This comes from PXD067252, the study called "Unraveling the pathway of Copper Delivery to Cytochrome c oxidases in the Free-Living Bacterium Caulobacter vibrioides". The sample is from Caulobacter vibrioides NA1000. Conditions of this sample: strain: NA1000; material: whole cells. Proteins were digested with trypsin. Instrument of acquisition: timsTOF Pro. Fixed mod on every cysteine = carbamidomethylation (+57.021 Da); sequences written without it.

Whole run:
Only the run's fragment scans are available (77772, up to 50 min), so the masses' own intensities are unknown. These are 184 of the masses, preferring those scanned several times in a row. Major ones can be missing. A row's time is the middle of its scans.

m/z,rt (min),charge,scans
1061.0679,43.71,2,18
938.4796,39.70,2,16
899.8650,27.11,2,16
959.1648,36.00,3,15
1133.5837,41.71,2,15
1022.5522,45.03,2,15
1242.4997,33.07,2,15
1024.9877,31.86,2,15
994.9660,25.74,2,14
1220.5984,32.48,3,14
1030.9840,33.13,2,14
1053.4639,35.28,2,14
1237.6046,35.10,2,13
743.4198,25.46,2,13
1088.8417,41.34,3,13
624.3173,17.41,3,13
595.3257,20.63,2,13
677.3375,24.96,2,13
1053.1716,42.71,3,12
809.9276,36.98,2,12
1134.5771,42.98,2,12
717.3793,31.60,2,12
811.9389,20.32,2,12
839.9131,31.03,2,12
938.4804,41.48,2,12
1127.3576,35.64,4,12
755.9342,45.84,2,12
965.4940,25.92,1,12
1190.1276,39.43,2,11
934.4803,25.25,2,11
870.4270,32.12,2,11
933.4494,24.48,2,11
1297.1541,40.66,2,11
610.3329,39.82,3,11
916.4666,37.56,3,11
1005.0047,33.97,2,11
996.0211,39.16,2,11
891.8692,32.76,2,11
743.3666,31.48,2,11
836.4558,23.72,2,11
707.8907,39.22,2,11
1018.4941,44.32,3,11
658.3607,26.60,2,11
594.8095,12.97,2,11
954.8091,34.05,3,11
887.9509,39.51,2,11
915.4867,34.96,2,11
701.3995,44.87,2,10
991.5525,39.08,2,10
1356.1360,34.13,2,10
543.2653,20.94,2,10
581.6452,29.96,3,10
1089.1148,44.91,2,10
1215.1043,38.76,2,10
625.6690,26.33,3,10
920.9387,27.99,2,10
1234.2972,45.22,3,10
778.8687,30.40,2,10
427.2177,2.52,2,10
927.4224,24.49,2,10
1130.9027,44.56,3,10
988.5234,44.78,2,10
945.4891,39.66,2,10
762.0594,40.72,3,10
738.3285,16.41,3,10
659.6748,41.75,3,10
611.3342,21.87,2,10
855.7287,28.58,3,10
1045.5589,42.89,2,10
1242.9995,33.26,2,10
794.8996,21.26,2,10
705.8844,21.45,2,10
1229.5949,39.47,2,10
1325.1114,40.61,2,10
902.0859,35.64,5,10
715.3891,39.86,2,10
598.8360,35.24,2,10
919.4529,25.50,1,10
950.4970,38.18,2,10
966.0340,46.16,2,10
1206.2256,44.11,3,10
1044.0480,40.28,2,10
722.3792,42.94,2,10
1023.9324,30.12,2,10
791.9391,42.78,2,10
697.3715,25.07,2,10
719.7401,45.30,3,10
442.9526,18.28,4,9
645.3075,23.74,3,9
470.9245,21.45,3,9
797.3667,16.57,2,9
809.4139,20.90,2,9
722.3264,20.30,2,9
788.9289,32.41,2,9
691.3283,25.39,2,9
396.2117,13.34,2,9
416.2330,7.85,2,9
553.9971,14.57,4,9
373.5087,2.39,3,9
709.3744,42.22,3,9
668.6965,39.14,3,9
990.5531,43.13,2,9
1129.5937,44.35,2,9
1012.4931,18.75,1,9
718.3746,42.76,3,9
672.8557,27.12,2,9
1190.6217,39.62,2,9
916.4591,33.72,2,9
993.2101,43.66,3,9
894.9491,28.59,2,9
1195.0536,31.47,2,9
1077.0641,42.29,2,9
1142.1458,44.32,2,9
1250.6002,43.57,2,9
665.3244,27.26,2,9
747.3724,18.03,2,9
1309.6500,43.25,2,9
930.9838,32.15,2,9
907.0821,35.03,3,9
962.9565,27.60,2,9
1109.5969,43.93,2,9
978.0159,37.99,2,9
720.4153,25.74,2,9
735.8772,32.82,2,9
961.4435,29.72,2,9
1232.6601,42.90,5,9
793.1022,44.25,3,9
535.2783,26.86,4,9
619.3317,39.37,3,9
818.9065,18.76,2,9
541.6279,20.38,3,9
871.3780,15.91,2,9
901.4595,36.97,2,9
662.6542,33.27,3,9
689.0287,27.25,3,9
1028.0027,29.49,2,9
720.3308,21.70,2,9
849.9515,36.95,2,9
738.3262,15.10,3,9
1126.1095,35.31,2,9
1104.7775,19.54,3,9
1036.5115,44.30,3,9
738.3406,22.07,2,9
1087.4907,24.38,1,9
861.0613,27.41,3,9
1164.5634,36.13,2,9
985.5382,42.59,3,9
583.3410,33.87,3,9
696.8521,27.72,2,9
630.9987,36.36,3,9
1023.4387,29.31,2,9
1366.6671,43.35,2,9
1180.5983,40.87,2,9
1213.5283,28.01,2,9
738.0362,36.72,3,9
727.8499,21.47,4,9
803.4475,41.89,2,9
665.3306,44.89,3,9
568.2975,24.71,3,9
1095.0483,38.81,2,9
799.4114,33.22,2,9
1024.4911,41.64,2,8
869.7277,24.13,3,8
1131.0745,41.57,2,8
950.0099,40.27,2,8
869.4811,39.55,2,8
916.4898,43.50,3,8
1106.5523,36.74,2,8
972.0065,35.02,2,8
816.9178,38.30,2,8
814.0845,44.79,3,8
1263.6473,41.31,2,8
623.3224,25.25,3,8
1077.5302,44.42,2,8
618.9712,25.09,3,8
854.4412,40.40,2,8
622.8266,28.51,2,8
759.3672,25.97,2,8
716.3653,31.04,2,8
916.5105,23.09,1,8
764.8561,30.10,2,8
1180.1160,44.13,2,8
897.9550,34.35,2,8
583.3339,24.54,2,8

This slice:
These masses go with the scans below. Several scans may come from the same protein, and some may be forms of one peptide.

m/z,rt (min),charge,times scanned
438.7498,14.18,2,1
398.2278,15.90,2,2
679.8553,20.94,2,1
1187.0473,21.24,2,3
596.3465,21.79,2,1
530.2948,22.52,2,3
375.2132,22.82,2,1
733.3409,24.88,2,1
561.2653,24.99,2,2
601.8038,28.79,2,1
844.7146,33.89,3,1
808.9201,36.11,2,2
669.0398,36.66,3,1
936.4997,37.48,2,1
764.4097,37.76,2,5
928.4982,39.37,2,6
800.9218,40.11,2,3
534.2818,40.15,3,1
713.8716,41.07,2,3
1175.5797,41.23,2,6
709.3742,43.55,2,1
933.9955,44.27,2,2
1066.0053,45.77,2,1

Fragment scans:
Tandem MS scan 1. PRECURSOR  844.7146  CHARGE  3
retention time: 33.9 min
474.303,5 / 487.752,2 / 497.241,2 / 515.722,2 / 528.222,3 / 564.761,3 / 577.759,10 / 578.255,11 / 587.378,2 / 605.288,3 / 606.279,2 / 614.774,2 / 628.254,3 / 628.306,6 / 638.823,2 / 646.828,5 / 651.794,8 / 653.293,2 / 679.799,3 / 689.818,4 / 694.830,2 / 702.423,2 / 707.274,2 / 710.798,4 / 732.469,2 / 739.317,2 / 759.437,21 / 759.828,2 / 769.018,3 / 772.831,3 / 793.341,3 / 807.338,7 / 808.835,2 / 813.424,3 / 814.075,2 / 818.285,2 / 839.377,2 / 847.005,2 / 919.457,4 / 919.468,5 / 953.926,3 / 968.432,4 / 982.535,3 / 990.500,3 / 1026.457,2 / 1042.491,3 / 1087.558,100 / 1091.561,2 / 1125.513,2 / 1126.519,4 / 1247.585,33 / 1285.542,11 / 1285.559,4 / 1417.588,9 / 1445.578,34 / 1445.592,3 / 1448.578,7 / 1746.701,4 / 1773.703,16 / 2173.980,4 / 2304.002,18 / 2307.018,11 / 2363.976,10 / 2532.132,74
Match: VEGADRPGADGEMCPACGDLSLVR [firm]
Assignments: 474.303 [y4], 577.759 [b12(2+)], 587.378 [y5], 628.306 [b6], 689.818 [y12(2+)], 702.423 [y6], 759.437 [y7], 807.338 [b16(2+)], 919.468 [y8], 968.432 [b10], 990.500 [y9], 1087.558 [y10], 1247.585 [y11], 1285.542 [b13], 1417.588 [a14], 1445.578 [b14], 1773.703 [b17], 2304.002 [y22], 2532.132 [precursor]

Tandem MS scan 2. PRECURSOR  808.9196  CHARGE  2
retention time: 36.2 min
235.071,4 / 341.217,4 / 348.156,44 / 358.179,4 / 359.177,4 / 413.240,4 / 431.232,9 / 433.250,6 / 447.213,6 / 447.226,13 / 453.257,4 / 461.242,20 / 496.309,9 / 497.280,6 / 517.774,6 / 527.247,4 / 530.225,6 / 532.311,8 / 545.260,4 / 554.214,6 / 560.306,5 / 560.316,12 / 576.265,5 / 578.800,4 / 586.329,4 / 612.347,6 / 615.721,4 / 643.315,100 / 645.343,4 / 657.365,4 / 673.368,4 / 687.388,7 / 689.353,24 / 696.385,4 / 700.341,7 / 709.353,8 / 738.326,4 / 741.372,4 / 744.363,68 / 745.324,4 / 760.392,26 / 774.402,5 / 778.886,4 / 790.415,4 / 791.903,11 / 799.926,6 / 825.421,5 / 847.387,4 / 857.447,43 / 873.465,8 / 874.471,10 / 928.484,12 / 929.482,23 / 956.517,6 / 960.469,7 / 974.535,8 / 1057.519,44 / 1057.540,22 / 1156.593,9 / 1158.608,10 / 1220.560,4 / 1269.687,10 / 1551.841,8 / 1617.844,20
Match: LSM[+15.9949]IVEALTPDGAQR [firm]
Assignments: 348.156 [b3], 413.240 [int IVEA], 431.232 [y4], 433.250 [a4], 447.226 [int SM[+15.9949]IV], 461.242 [b4], 496.309 [b5-CH4SO], 560.316 [b5], 578.800 [y11(2+)], 643.315 [y6], 689.353 [b6], 700.341 [y13-NH3(2+)], 744.363 [y7], 760.392 [b7], 857.447 [y8], 873.465 [b8], 928.484 [y9], 956.517 [b9-H2O], 974.535 [b9], 1057.519 [y10], 1156.593 [y11], 1269.687 [y12]

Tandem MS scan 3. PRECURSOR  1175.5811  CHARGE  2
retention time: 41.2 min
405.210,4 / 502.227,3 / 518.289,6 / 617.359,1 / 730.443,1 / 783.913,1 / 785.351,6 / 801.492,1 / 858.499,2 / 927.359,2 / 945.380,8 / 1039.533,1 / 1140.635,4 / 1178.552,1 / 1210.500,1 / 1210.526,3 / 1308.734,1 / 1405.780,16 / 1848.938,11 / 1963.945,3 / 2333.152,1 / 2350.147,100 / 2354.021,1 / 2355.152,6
Match: SWLDPDACPPAPGQGALVIETR [firm]
Assignments: 405.210 [y3], 502.227 [b4], 518.289 [y4], 617.359 [y5], 730.443 [y6], 785.351 [b7], 801.492 [y7], 858.499 [y8], 927.359 [b8-H2O], 945.380 [b8], 1140.635 [y11], 1210.526 [b11], 1308.734 [y13], 1405.780 [y14], 1848.938 [y18], 1963.945 [y19], 2350.147 [precursor]

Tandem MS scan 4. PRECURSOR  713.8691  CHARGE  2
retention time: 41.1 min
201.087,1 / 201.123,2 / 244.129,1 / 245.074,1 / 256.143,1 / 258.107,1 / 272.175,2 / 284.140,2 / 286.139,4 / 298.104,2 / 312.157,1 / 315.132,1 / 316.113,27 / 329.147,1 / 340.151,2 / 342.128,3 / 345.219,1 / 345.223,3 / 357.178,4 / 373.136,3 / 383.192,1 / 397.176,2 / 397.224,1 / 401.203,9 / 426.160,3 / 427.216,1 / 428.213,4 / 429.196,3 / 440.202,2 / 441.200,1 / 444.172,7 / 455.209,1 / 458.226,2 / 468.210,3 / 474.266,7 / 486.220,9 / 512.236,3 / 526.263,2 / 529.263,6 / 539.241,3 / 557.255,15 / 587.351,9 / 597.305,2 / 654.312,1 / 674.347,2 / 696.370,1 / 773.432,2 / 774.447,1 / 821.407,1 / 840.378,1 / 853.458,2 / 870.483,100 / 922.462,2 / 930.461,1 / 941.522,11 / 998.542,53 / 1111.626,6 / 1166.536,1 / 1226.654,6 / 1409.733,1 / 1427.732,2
Match: AEDIGAPWLEAVR [firm]
Assignments: 201.087 [b2], 245.074 [int ED], 256.143 [int PW-CO], 284.140 [int PW], 286.139 [int DIG], 298.104 [b3-H2O], 316.113 [b3], 345.223 [y3], 357.178 [int DIGA], 397.224 [int PWL], 401.203 [a4], 429.196 [b4], 458.226 [a5], 468.210 [b5-H2O], 474.266 [y4], 486.220 [b5], 526.263 [int PWLE], 529.263 [a6], 539.241 [b6-H2O], 557.255 [b6], 587.351 [y5], 597.305 [int PWLEA], 654.312 [b7], 696.370 [int PWLEAV], 773.432 [y6], 840.378 [b8], 853.458 [y7-NH3], 870.483 [y7], 941.522 [y8], 998.542 [y9], 1111.626 [y10], 1226.654 [y11]

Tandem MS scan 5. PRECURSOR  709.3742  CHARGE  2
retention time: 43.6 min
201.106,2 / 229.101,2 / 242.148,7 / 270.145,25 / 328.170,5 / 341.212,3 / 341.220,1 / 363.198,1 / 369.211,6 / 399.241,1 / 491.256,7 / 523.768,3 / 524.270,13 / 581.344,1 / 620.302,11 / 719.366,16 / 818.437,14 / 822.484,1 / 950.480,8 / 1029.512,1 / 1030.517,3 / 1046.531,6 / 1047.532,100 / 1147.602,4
Match: no confident match

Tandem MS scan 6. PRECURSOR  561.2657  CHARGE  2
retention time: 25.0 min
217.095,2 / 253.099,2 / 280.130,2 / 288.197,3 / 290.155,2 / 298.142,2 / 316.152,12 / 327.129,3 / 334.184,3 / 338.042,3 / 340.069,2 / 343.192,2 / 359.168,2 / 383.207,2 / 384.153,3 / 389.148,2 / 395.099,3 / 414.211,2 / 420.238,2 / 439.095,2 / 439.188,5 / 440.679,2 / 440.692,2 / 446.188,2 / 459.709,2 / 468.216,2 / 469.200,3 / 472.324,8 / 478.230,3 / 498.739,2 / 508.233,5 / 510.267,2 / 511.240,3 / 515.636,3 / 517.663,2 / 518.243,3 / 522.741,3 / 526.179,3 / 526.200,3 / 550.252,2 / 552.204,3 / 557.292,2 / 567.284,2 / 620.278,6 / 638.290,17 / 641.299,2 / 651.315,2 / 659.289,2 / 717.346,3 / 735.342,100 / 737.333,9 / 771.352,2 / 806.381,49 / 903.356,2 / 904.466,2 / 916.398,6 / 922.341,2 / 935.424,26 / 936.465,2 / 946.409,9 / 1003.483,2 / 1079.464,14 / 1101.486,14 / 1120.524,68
Match: SVEAPSFNDR [good]
Assignments: 298.142 [b3-H2O], 316.152 [b3], 359.168 [y6-H2O(2+)], 468.216 [y8(2+)], 620.278 [y5-H2O], 638.290 [y5], 735.342 [y6], 806.381 [y7], 935.424 [y8]

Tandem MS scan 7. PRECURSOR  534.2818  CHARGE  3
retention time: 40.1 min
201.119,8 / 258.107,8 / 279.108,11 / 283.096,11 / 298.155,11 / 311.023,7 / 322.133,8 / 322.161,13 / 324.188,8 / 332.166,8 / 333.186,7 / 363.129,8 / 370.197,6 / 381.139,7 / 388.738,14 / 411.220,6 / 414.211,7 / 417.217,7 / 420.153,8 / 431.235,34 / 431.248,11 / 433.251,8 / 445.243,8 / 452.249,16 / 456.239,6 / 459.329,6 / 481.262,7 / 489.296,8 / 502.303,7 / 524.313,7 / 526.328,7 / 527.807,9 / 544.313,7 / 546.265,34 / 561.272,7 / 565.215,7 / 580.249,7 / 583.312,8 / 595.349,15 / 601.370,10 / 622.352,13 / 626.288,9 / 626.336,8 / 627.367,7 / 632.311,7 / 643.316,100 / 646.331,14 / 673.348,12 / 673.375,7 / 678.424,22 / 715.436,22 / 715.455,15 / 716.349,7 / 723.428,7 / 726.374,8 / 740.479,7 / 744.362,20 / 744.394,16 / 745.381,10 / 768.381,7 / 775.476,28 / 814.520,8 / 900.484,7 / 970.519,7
Against scan 2, the neutral mass is about 16.00 Da lighter. Shared peaks include that scan's y4, y6 and y7. Shifted by that mass: scan 2's b4 to 445.243, b5 to 544.313, b6 to 673.348, b7 to 744.394.
Match: LSMIVEALTPDGAQR [firm]
Assignments: 322.161 [y6(2+)], 332.166 [b3], 414.211 [y4-NH3], 431.235 [y4], 445.243 [b4], 456.239 [y9-NH3(2+)], 544.313 [b5], 546.265 [y5], 626.288 [y6-NH3], 626.336 [y12-H2O(2+)], 643.316 [y6], 673.348 [b6], 726.374 [b7-H2O], 744.362 [y7], 744.394 [b7]

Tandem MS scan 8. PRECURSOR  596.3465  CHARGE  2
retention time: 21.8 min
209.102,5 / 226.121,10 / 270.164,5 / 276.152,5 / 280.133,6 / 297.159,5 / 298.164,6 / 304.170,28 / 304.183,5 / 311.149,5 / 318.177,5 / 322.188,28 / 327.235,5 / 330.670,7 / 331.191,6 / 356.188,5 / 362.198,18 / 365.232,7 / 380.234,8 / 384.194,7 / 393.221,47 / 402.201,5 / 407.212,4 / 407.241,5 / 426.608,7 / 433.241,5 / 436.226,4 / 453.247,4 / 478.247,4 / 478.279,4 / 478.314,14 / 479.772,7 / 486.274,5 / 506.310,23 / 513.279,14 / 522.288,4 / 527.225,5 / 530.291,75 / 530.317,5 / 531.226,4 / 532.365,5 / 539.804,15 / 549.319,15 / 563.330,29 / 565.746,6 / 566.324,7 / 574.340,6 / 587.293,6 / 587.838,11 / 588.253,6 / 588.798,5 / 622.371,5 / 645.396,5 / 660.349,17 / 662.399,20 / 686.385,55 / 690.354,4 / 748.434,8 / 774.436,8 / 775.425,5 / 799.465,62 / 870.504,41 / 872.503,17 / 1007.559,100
Match: IAHALGVPAGASK [firm]
Assignments: 209.102 [int AH], 226.121 [int PAG], 304.183 [b3-H2O], 322.188 [b3], 362.198 [y4], 365.232 [a4], 380.234 [b8(2+)], 393.221 [b4], 433.241 [y5], 478.314 [a5], 479.772 [b11(2+)], 506.310 [b5], 530.291 [y6], 539.804 [y12(2+)], 563.330 [b6], 587.838 [precursor-NH3(2+)], 662.399 [b7], 686.385 [y8], 799.465 [y9], 870.504 [y10], 1007.559 [y11]

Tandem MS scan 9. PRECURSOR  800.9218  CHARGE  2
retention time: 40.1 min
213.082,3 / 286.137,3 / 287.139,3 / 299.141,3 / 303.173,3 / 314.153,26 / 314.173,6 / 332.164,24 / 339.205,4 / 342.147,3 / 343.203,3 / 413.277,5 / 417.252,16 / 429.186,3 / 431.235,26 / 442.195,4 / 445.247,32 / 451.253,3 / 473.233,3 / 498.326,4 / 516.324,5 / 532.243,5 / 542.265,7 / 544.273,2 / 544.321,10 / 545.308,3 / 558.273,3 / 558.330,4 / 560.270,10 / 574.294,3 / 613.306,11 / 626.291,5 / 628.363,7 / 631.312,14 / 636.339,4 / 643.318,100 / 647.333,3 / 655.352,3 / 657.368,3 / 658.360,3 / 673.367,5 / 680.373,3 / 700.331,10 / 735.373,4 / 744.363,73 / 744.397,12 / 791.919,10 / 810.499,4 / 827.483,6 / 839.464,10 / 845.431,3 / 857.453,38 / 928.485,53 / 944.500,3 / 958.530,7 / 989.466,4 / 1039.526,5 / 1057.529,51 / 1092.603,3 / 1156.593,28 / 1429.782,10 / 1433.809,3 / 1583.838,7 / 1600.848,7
The same neutral mass as scan 7, in a different charge state and at about the same time. Recurring here: scan 7's b3, b4, b5, b7, y4, y6 and y7.
Match: LSMIVEALTPDGAQR [firm]
Assignments: 303.173 [y2], 314.153 [b3-H2O], 314.173 [int EAL], 332.164 [b3], 417.252 [a4], 431.235 [y4], 445.247 [b4], 516.324 [a5], 544.321 [b5], 626.291 [y6-NH3], 643.318 [y6], 655.352 [b6-H2O], 673.367 [b6], 735.373 [y14-H2O(2+)], 744.363 [y7], 744.397 [b7], 791.919 [precursor-H2O(2+)], 839.464 [b8-H2O], 857.453 [y8], 928.485 [y9], 958.530 [b9], 1039.526 [y10-H2O], 1057.529 [y10], 1156.593 [y11], 1600.848 [precursor]

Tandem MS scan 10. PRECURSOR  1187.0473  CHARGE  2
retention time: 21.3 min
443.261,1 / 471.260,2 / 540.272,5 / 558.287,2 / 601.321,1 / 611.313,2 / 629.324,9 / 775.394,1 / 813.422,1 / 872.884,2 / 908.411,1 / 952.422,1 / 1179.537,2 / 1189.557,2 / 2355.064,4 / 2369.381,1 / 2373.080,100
Match: LSAQASAPSPSGNADEDTGGGSTAPK [tentative]
Assignments: 443.261 [a5], 471.260 [b5], 540.272 [b6-H2O], 558.287 [b6], 611.313 [b7-H2O], 629.324 [b7], 775.394 [y9], 872.884 [y19(2+)], 908.411 [y20(2+)], 2373.080 [precursor]

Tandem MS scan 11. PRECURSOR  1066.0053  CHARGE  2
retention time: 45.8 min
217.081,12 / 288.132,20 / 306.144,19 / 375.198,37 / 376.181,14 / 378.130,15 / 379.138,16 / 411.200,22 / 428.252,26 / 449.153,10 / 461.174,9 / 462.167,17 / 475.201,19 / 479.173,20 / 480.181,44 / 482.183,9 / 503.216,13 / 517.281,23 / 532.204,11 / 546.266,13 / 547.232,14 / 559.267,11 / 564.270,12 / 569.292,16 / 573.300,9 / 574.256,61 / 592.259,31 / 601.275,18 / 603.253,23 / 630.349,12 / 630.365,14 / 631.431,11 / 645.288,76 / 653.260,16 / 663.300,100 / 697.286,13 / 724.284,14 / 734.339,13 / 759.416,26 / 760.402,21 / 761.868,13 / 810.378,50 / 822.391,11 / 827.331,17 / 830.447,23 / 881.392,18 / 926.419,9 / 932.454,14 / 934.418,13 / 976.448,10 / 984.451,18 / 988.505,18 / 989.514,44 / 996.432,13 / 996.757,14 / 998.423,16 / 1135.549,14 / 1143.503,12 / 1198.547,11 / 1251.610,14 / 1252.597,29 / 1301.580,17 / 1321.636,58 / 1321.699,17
Match: DFDTLAFADFSAAEIAAAER [firm]
Assignments: 217.081 [int DT], 288.132 [int FSA-H2O], 306.144 [int FSA], 375.198 [y3], 378.130 [b3], 461.174 [b4-H2O], 479.173 [b4], 517.281 [y5], 564.270 [a5], 574.256 [b5-H2O], 592.259 [b5], 630.349 [y6], 645.288 [b6-H2O], 663.300 [b6], 761.868 [y15-NH3(2+)], 810.378 [b7], 830.447 [y8], 881.392 [b8], 988.505 [y10], 996.432 [b9], 1143.503 [b10], 1301.580 [b12], 1321.636 [y13]

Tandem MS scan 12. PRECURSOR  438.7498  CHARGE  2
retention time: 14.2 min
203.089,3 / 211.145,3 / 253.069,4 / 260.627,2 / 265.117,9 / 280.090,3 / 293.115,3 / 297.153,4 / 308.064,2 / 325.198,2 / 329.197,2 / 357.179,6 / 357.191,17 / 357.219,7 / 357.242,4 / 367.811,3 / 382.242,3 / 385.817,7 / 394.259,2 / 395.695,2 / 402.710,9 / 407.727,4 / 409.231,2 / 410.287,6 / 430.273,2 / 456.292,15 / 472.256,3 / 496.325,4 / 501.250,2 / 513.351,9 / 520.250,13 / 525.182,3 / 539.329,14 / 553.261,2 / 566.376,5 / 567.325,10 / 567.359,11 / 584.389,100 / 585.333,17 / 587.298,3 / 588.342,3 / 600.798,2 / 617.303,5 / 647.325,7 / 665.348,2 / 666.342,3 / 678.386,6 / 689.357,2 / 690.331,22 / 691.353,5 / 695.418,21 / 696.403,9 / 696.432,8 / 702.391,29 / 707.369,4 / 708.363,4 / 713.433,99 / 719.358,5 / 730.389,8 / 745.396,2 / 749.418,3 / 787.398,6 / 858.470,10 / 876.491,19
Match: YEARPIK [firm]
Assignments: 211.145 [int PI], 260.627 [b4(2+)], 265.117 [a2], 293.115 [b2], 325.198 [int ARP], 357.191 [int EAR], 357.219 [y6(2+)], 496.325 [y4-NH3], 513.351 [y4], 520.250 [b4], 567.359 [y5-NH3], 584.389 [y5], 617.303 [b5], 695.418 [y6-H2O], 696.403 [y6-NH3], 702.391 [a6], 713.433 [y6], 730.389 [b6], 876.491 [precursor]

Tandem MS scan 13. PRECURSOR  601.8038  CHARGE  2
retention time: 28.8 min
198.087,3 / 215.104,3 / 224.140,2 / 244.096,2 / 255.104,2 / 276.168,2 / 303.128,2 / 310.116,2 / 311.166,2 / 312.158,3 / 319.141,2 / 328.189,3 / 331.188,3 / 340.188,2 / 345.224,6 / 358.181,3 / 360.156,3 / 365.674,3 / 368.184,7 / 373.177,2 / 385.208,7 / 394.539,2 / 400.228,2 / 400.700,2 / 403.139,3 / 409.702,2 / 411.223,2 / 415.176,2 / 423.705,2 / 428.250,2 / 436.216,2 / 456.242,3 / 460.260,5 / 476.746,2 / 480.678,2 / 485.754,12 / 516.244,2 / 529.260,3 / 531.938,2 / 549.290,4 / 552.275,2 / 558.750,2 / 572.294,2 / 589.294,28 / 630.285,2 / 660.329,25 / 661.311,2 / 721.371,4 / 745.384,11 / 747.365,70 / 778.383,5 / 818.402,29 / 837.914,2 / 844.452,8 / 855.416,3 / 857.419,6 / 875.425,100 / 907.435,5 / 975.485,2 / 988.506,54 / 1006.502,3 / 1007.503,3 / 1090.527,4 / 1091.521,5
Match: DVLGASAEDVAR [firm]
Assignments: 215.104 [b2], 328.189 [b3], 345.224 [y3], 365.674 [y7-NH3(2+)], 385.208 [b4], 400.700 [y8-H2O(2+)], 409.702 [y8(2+)], 428.250 [a5], 456.242 [b5], 460.260 [y4], 485.754 [y10-H2O(2+)], 589.294 [y5], 660.329 [y6], 747.365 [y7], 818.402 [y8], 857.419 [y9-H2O], 875.425 [y9], 988.506 [y10]

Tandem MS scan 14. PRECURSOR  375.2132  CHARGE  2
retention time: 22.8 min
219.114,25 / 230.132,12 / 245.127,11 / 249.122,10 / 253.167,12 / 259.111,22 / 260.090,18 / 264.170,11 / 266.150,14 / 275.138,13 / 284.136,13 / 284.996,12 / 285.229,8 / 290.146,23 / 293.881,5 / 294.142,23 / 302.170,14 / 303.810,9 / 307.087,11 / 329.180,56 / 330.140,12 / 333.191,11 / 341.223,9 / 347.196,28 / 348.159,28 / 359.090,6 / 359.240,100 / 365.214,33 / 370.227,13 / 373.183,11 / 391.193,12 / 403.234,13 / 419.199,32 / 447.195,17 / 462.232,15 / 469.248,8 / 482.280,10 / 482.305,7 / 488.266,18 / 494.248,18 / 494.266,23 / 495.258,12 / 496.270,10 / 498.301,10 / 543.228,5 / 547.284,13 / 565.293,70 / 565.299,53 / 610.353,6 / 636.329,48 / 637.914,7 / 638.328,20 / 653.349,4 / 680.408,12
Match: LAAFEAK [good]
Assignments: 329.180 [y3-H2O], 347.196 [y3], 348.159 [int AFE], 403.234 [b4], 494.266 [y4], 547.284 [y5-H2O], 565.299 [y5], 636.329 [y6]

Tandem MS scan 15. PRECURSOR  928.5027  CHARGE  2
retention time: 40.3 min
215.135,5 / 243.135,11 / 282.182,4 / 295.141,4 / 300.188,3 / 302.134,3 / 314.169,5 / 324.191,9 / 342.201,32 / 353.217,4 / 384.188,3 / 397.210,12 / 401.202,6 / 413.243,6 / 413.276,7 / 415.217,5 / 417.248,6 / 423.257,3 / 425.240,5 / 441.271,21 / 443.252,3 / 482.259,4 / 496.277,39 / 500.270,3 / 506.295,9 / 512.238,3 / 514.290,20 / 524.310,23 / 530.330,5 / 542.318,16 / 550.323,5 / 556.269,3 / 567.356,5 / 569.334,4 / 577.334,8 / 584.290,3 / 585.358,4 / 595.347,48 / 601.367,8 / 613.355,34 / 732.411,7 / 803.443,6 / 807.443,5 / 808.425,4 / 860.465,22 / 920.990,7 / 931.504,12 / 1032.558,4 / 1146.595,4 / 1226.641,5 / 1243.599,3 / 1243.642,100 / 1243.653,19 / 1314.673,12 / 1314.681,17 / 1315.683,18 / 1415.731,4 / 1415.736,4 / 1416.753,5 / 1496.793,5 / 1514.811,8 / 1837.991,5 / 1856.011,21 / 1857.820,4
Match: ELVVTAPNTAGAMAIEIR [firm]
Assignments: 243.135 [b2], 314.169 [int AIE], 324.191 [b3-H2O], 342.201 [b3], 384.188 [int TAPN], 413.276 [a4], 417.248 [y3], 423.257 [b4-H2O], 441.271 [b4], 524.310 [b5-H2O], 530.330 [y4], 542.318 [b5], 585.358 [a6], 595.347 [b6-H2O], 601.367 [y5], 613.355 [b6], 732.411 [y6], 803.443 [y7], 807.443 [y16(2+)], 860.465 [y8], 931.504 [y9], 1032.558 [y10], 1146.595 [y11], 1243.642 [y12], 1314.681 [y13], 1315.683 [y13+i], 1415.731 [y14], 1496.793 [y15-H2O], 1514.811 [y15]

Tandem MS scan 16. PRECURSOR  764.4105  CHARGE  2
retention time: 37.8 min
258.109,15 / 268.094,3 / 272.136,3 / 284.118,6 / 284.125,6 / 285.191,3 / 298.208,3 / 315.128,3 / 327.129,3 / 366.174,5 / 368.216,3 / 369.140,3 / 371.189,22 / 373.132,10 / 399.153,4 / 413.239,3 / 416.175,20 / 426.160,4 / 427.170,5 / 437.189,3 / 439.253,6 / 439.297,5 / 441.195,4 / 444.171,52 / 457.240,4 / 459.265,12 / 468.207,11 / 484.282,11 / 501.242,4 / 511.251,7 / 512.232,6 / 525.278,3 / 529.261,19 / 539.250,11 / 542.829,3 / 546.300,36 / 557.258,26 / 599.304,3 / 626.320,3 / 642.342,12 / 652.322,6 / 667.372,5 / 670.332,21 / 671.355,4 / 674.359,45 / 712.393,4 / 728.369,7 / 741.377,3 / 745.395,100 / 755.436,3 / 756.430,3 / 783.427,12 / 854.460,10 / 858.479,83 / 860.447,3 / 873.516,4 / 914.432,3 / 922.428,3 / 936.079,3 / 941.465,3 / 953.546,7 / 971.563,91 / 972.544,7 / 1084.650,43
Match: GEADAILLAQSGLNR [firm]
Assignments: 258.109 [b3], 272.136 [y2-NH3], 373.132 [b4], 413.239 [int DAIL], 416.175 [a5], 426.160 [b5-H2O], 444.171 [b5], 459.265 [y4], 529.261 [a6], 539.250 [b6-H2O], 542.829 [y10(2+)], 546.300 [y5], 557.258 [b6], 642.342 [a7], 652.322 [b7-H2O], 670.332 [b7], 674.359 [y6], 728.369 [y7-NH3], 745.395 [y7], 783.427 [b8], 854.460 [b9], 858.479 [y8], 953.546 [y9-H2O], 971.563 [y9], 1084.650 [y10]

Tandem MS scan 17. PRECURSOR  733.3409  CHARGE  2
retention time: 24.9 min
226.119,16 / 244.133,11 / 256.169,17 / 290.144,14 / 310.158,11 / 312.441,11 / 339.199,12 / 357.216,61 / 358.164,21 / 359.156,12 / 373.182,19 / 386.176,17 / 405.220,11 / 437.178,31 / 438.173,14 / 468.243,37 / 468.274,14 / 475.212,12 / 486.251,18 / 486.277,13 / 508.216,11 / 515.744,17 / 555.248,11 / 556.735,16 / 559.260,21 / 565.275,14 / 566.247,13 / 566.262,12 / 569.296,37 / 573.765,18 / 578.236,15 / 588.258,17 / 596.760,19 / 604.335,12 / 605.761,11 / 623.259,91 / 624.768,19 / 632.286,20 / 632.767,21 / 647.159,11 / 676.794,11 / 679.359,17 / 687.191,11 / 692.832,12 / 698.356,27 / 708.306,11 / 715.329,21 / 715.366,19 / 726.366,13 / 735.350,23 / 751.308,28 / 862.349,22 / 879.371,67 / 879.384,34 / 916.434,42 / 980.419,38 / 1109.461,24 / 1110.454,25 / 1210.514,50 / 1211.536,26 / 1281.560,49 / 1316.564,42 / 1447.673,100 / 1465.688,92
Match: LAATETQQWM[+15.9949]DR [firm]
Assignments: 256.169 [b3], 290.144 [y2], 339.199 [b4-H2O], 357.216 [b4], 359.156 [int ETQ], 373.182 [y3-CH4SO], 437.178 [y3], 468.243 [b5-H2O], 486.251 [b5], 555.248 [y8(2+)], 559.260 [y4-CH4SO], 569.296 [b6-H2O], 573.765 [y9-CH4SO(2+)], 596.760 [y9-H2O(2+)], 605.761 [y9(2+)], 623.259 [y4], 632.286 [y10-H2O(2+)], 632.767 [y10-NH3(2+)], 676.794 [y11(2+)], 715.366 [b7], 751.308 [y5], 862.349 [y6-NH3], 879.384 [y6], 980.419 [y7], 1109.461 [y8], 1110.454 [y8+i], 1210.514 [y9], 1281.560 [y10]

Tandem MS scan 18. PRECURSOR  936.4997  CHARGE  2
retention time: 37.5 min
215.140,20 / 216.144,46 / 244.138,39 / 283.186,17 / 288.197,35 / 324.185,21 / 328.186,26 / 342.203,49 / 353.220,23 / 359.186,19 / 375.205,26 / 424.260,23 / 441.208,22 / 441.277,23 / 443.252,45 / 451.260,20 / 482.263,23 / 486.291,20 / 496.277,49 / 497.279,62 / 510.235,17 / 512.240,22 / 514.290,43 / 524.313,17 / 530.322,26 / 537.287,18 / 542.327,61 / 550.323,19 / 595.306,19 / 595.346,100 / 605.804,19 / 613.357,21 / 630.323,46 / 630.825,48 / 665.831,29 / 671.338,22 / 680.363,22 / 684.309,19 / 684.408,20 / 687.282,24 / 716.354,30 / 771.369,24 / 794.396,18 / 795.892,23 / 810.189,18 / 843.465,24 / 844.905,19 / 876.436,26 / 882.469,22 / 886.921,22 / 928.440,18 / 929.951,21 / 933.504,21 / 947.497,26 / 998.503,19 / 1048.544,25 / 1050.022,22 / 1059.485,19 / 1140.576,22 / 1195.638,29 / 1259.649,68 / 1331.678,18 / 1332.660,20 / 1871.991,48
Against scan 15, the neutral mass is about 15.99 Da heavier. The peaks in common include scan 15's b3, b4, b5, b6 and y4. Moved by the same mass: scan 15's y9 to 947.497, y10 to 1048.544, y12 to 1259.649.
Match: ELVVTAPNTAGAM[+15.9949]AIEIR [good]
Assignments: 215.140 [a2], 342.203 [b3], 441.208 [int PNTAG], 441.277 [b4], 524.313 [b5-H2O], 530.322 [y4], 542.327 [b5], 595.346 [b6-H2O], 613.357 [b6], 630.323 [y12(2+)], 630.825 [y12(2+)+i], 665.831 [y13(2+)], 684.408 [y6-CH4SO], 716.354 [y14(2+)], 947.497 [y9], 1048.544 [y10], 1195.638 [y12-CH4SO], 1259.649 [y12], 1871.991 [precursor]

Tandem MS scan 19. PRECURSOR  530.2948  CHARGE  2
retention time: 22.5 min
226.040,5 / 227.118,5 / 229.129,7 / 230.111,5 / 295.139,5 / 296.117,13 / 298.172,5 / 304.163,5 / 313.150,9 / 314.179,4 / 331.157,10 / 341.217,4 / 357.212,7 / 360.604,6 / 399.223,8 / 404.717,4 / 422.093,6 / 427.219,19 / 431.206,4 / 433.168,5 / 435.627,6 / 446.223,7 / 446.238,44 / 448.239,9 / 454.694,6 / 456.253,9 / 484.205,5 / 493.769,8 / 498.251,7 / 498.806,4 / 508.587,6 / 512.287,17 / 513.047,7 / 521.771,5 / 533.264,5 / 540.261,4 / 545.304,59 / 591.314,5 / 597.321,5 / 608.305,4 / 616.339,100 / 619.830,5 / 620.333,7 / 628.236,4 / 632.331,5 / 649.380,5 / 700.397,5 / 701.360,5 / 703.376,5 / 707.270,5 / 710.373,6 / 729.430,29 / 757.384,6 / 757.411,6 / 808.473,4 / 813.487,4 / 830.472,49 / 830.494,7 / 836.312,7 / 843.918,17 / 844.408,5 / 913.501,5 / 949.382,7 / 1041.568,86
Match: QTTIAVAAER [firm]
Assignments: 230.111 [b2], 304.163 [y2], 313.150 [b3-H2O], 331.157 [b3], 427.219 [b4-NH3], 446.238 [y4], 498.251 [b5-NH3], 521.771 [precursor-NH3(2+)], 545.304 [y5], 597.321 [b6-NH3], 616.339 [y6], 729.430 [y7], 830.472 [y8], 913.501 [y9-H2O]

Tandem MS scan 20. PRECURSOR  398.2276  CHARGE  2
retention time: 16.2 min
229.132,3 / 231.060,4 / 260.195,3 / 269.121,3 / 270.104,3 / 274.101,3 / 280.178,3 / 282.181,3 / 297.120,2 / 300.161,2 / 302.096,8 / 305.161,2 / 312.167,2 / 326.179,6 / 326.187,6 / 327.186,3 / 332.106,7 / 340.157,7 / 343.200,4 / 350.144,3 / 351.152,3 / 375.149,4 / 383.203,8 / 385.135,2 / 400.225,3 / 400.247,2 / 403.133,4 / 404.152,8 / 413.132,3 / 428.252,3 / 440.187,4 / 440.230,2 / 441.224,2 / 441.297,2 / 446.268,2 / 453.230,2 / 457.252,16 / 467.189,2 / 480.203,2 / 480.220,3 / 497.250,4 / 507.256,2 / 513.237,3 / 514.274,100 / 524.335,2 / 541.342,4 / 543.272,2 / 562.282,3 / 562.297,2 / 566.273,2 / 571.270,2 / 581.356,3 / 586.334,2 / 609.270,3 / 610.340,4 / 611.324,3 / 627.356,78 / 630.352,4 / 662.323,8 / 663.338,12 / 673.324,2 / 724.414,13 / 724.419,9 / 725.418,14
Match: APLGGGPAR [firm]
Assignments: 229.132 [y5(2+)], 282.181 [b3], 326.179 [y3-NH3], 383.203 [y4-NH3], 400.225 [y4], 440.230 [y5-NH3], 457.252 [y5], 497.250 [y6-NH3], 514.274 [y6], 610.340 [y7-NH3], 627.356 [y7], 724.414 [y8]

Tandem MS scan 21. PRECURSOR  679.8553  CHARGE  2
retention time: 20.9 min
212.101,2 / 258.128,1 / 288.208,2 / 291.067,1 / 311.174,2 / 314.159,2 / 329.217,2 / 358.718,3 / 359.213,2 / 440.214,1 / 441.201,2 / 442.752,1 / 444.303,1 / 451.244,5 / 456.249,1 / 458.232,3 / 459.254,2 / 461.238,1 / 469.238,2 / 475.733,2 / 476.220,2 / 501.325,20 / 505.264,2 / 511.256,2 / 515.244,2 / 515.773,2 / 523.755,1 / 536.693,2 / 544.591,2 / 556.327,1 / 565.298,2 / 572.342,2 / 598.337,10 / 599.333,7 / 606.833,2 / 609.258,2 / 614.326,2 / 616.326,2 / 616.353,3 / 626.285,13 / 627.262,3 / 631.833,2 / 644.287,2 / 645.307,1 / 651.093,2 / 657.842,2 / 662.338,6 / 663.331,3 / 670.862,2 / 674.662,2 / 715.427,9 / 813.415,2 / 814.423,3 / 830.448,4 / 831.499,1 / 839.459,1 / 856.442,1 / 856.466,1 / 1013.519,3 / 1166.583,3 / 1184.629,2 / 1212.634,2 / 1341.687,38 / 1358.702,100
Against scan 13, this peptide measures about 156.10 Da heavier. Shared peaks include that scan's b5. Moved by the same mass: that scan's y3 to 501.325 (y4 here), y4 to 616.353 (y5 here).
Match: DVLGASAEDVARR [good]
Assignments: 456.249 [b5], 501.325 [y4], 598.337 [y5-H2O], 599.333 [y5-NH3], 614.326 [b7], 616.353 [y5], 670.862 [precursor-H2O(2+)], 1013.519 [y10-H2O], 1166.583 [b12-H2O], 1358.702 [precursor]

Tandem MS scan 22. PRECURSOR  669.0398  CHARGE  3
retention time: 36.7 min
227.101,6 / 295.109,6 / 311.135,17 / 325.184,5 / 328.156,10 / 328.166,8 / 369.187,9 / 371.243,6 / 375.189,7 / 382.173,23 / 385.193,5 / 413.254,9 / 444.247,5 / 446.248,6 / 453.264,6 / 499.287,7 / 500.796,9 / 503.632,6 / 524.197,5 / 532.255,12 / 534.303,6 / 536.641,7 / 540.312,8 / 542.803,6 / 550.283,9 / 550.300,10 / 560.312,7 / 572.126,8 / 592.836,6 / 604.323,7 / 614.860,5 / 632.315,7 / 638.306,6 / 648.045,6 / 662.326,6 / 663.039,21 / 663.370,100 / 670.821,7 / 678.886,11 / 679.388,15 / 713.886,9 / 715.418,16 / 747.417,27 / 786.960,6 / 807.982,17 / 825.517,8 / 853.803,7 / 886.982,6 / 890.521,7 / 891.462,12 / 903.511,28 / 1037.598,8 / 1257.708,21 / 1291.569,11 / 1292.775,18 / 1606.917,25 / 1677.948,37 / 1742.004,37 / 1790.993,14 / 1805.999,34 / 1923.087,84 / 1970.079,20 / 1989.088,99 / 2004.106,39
Match: QAQALHVRPDLEIVM[+15.9949]LR [good]
Assignments: 311.135 [b3-NH3], 328.166 [b3], 369.187 [int RPD], 371.243 [y3-CH4SO], 382.173 [b4-NH3], 444.247 [b8-NH3(2+)], 534.303 [y4], 550.283 [b10-NH3(2+)], 632.315 [b6-NH3], 663.039 [precursor-H2O(3+)], 663.370 [precursor-NH3(3+)], 678.886 [y11(2+)], 679.388 [y11(2+)+i], 715.418 [y12-CH4SO(2+)], 747.417 [y12(2+)], 825.517 [y7-CH4SO], 903.511 [y15(2+)], 1037.598 [y9-CH4SO], 1257.708 [y10], 1292.775 [y11-CH4SO], 1606.917 [y13], 1677.948 [y14], 1742.004 [y15-CH4SO], 1805.999 [y15]

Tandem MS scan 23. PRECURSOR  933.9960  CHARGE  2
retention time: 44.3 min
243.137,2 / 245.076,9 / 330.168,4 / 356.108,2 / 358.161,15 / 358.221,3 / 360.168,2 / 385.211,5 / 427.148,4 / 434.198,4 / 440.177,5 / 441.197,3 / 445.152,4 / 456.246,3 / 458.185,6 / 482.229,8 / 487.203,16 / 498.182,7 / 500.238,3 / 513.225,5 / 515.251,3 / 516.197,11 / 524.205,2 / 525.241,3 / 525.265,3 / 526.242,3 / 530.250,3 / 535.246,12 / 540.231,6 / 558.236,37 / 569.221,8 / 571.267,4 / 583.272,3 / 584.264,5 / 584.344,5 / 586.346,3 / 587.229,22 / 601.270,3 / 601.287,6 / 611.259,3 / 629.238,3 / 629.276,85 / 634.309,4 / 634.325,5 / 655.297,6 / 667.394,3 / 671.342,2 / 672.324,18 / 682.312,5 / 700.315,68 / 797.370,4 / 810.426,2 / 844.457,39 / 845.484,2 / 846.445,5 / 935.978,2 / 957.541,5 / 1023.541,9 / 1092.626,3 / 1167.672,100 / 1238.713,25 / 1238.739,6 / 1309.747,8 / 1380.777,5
Match: DEIEAAAPLIPIVTSGDR [firm]
Assignments: 245.076 [b2], 330.168 [a3], 358.161 [b3], 385.211 [int IEAA], 434.198 [y4], 487.203 [b4], 535.246 [y5], 540.231 [b5-H2O], 558.236 [b5], 584.344 [y11(2+)], 601.287 [a6], 611.259 [b6-H2O], 629.276 [b6], 634.309 [y6], 672.324 [a7], 682.312 [b7-H2O], 700.315 [b7], 797.370 [b8], 844.457 [y8], 957.541 [y9], 1023.541 [b10], 1167.672 [y11], 1238.713 [y12], 1309.747 [y13], 1380.777 [y14]

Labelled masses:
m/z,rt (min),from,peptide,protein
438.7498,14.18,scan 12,YEARPIK,cpaD
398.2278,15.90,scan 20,APLGGGPAR,Vitamin B12-dependent ribonucleotide reductase (A0A0H3C970)
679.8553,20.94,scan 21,DVLGASAEDVARR,Vitamin B12-dependent ribonucleotide reductase (A0A0H3C970)
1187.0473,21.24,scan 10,LSAQASAPSPSGNADEDTGGGSTAPK (uncertain),"ATP synthase protein I (A0A0H3C5Q8), if the peptide is right"
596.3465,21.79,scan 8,IAHALGVPAGASK,hemC
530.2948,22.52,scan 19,QTTIAVAAER,hemC
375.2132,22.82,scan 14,LAAFEAK,ATP synthase protein I (A0A0H3C5Q8)
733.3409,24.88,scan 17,LAATETQQWM[+15.9949]DR,cpaD
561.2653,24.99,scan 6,SVEAPSFNDR,Vitamin B12-dependent ribonucleotide reductase (A0A0H3C970)
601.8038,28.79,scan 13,DVLGASAEDVAR,Vitamin B12-dependent ribonucleotide reductase (A0A0H3C970)
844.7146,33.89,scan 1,VEGADRPGADGEMCPACGDLSLVR,Vitamin B12-dependent ribonucleotide reductase (A0A0H3C970)
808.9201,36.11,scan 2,LSM[+15.9949]IVEALTPDGAQR,hemC
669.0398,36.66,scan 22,QAQALHVRPDLEIVM[+15.9949]LR,hemC
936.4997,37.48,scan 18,ELVVTAPNTAGAM[+15.9949]AIEIR,cpaD
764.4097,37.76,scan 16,GEADAILLAQSGLNR,hemC
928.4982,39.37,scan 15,ELVVTAPNTAGAMAIEIR,cpaD
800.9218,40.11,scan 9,LSMIVEALTPDGAQR,hemC
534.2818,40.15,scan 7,LSMIVEALTPDGAQR,hemC
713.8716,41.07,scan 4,AEDIGAPWLEAVR,hemC
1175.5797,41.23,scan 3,SWLDPDACPPAPGQGALVIETR,hemC
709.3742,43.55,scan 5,unknown,-
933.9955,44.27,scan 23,DEIEAAAPLIPIVTSGDR,hemC
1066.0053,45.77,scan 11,DFDTLAFADFSAAEIAAAER,Vitamin B12-dependent ribonucleotide reductase (A0A0H3C970)

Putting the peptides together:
- Scans 1, 6, 11, 13, 20 and 21: 6 peptides of Vitamin B12-dependent ribonucleotide reductase (CCNA_01966, A0A0H3C970). These scans cover residues 53-61, 525-557, 581-590 and 861-884 of its 907 residues.
- Scans 2, 3, 4, 7, 8, 9, 16, 19, 22 and 23: 8 peptides of Porphobilinogen deaminase (hemC, B8GXG1). These scans cover residues 28-58, 144-160, 173-187, 196-230, 233-242 and 267-281 of its 322 residues.
- Scans 12, 15, 17 and 18: 3 peptides of Pilus assembly protein CpaD (cpaD, A0A0H3CB87). These scans cover residues 34-45, 86-103 and 137-143 of its 225 residues.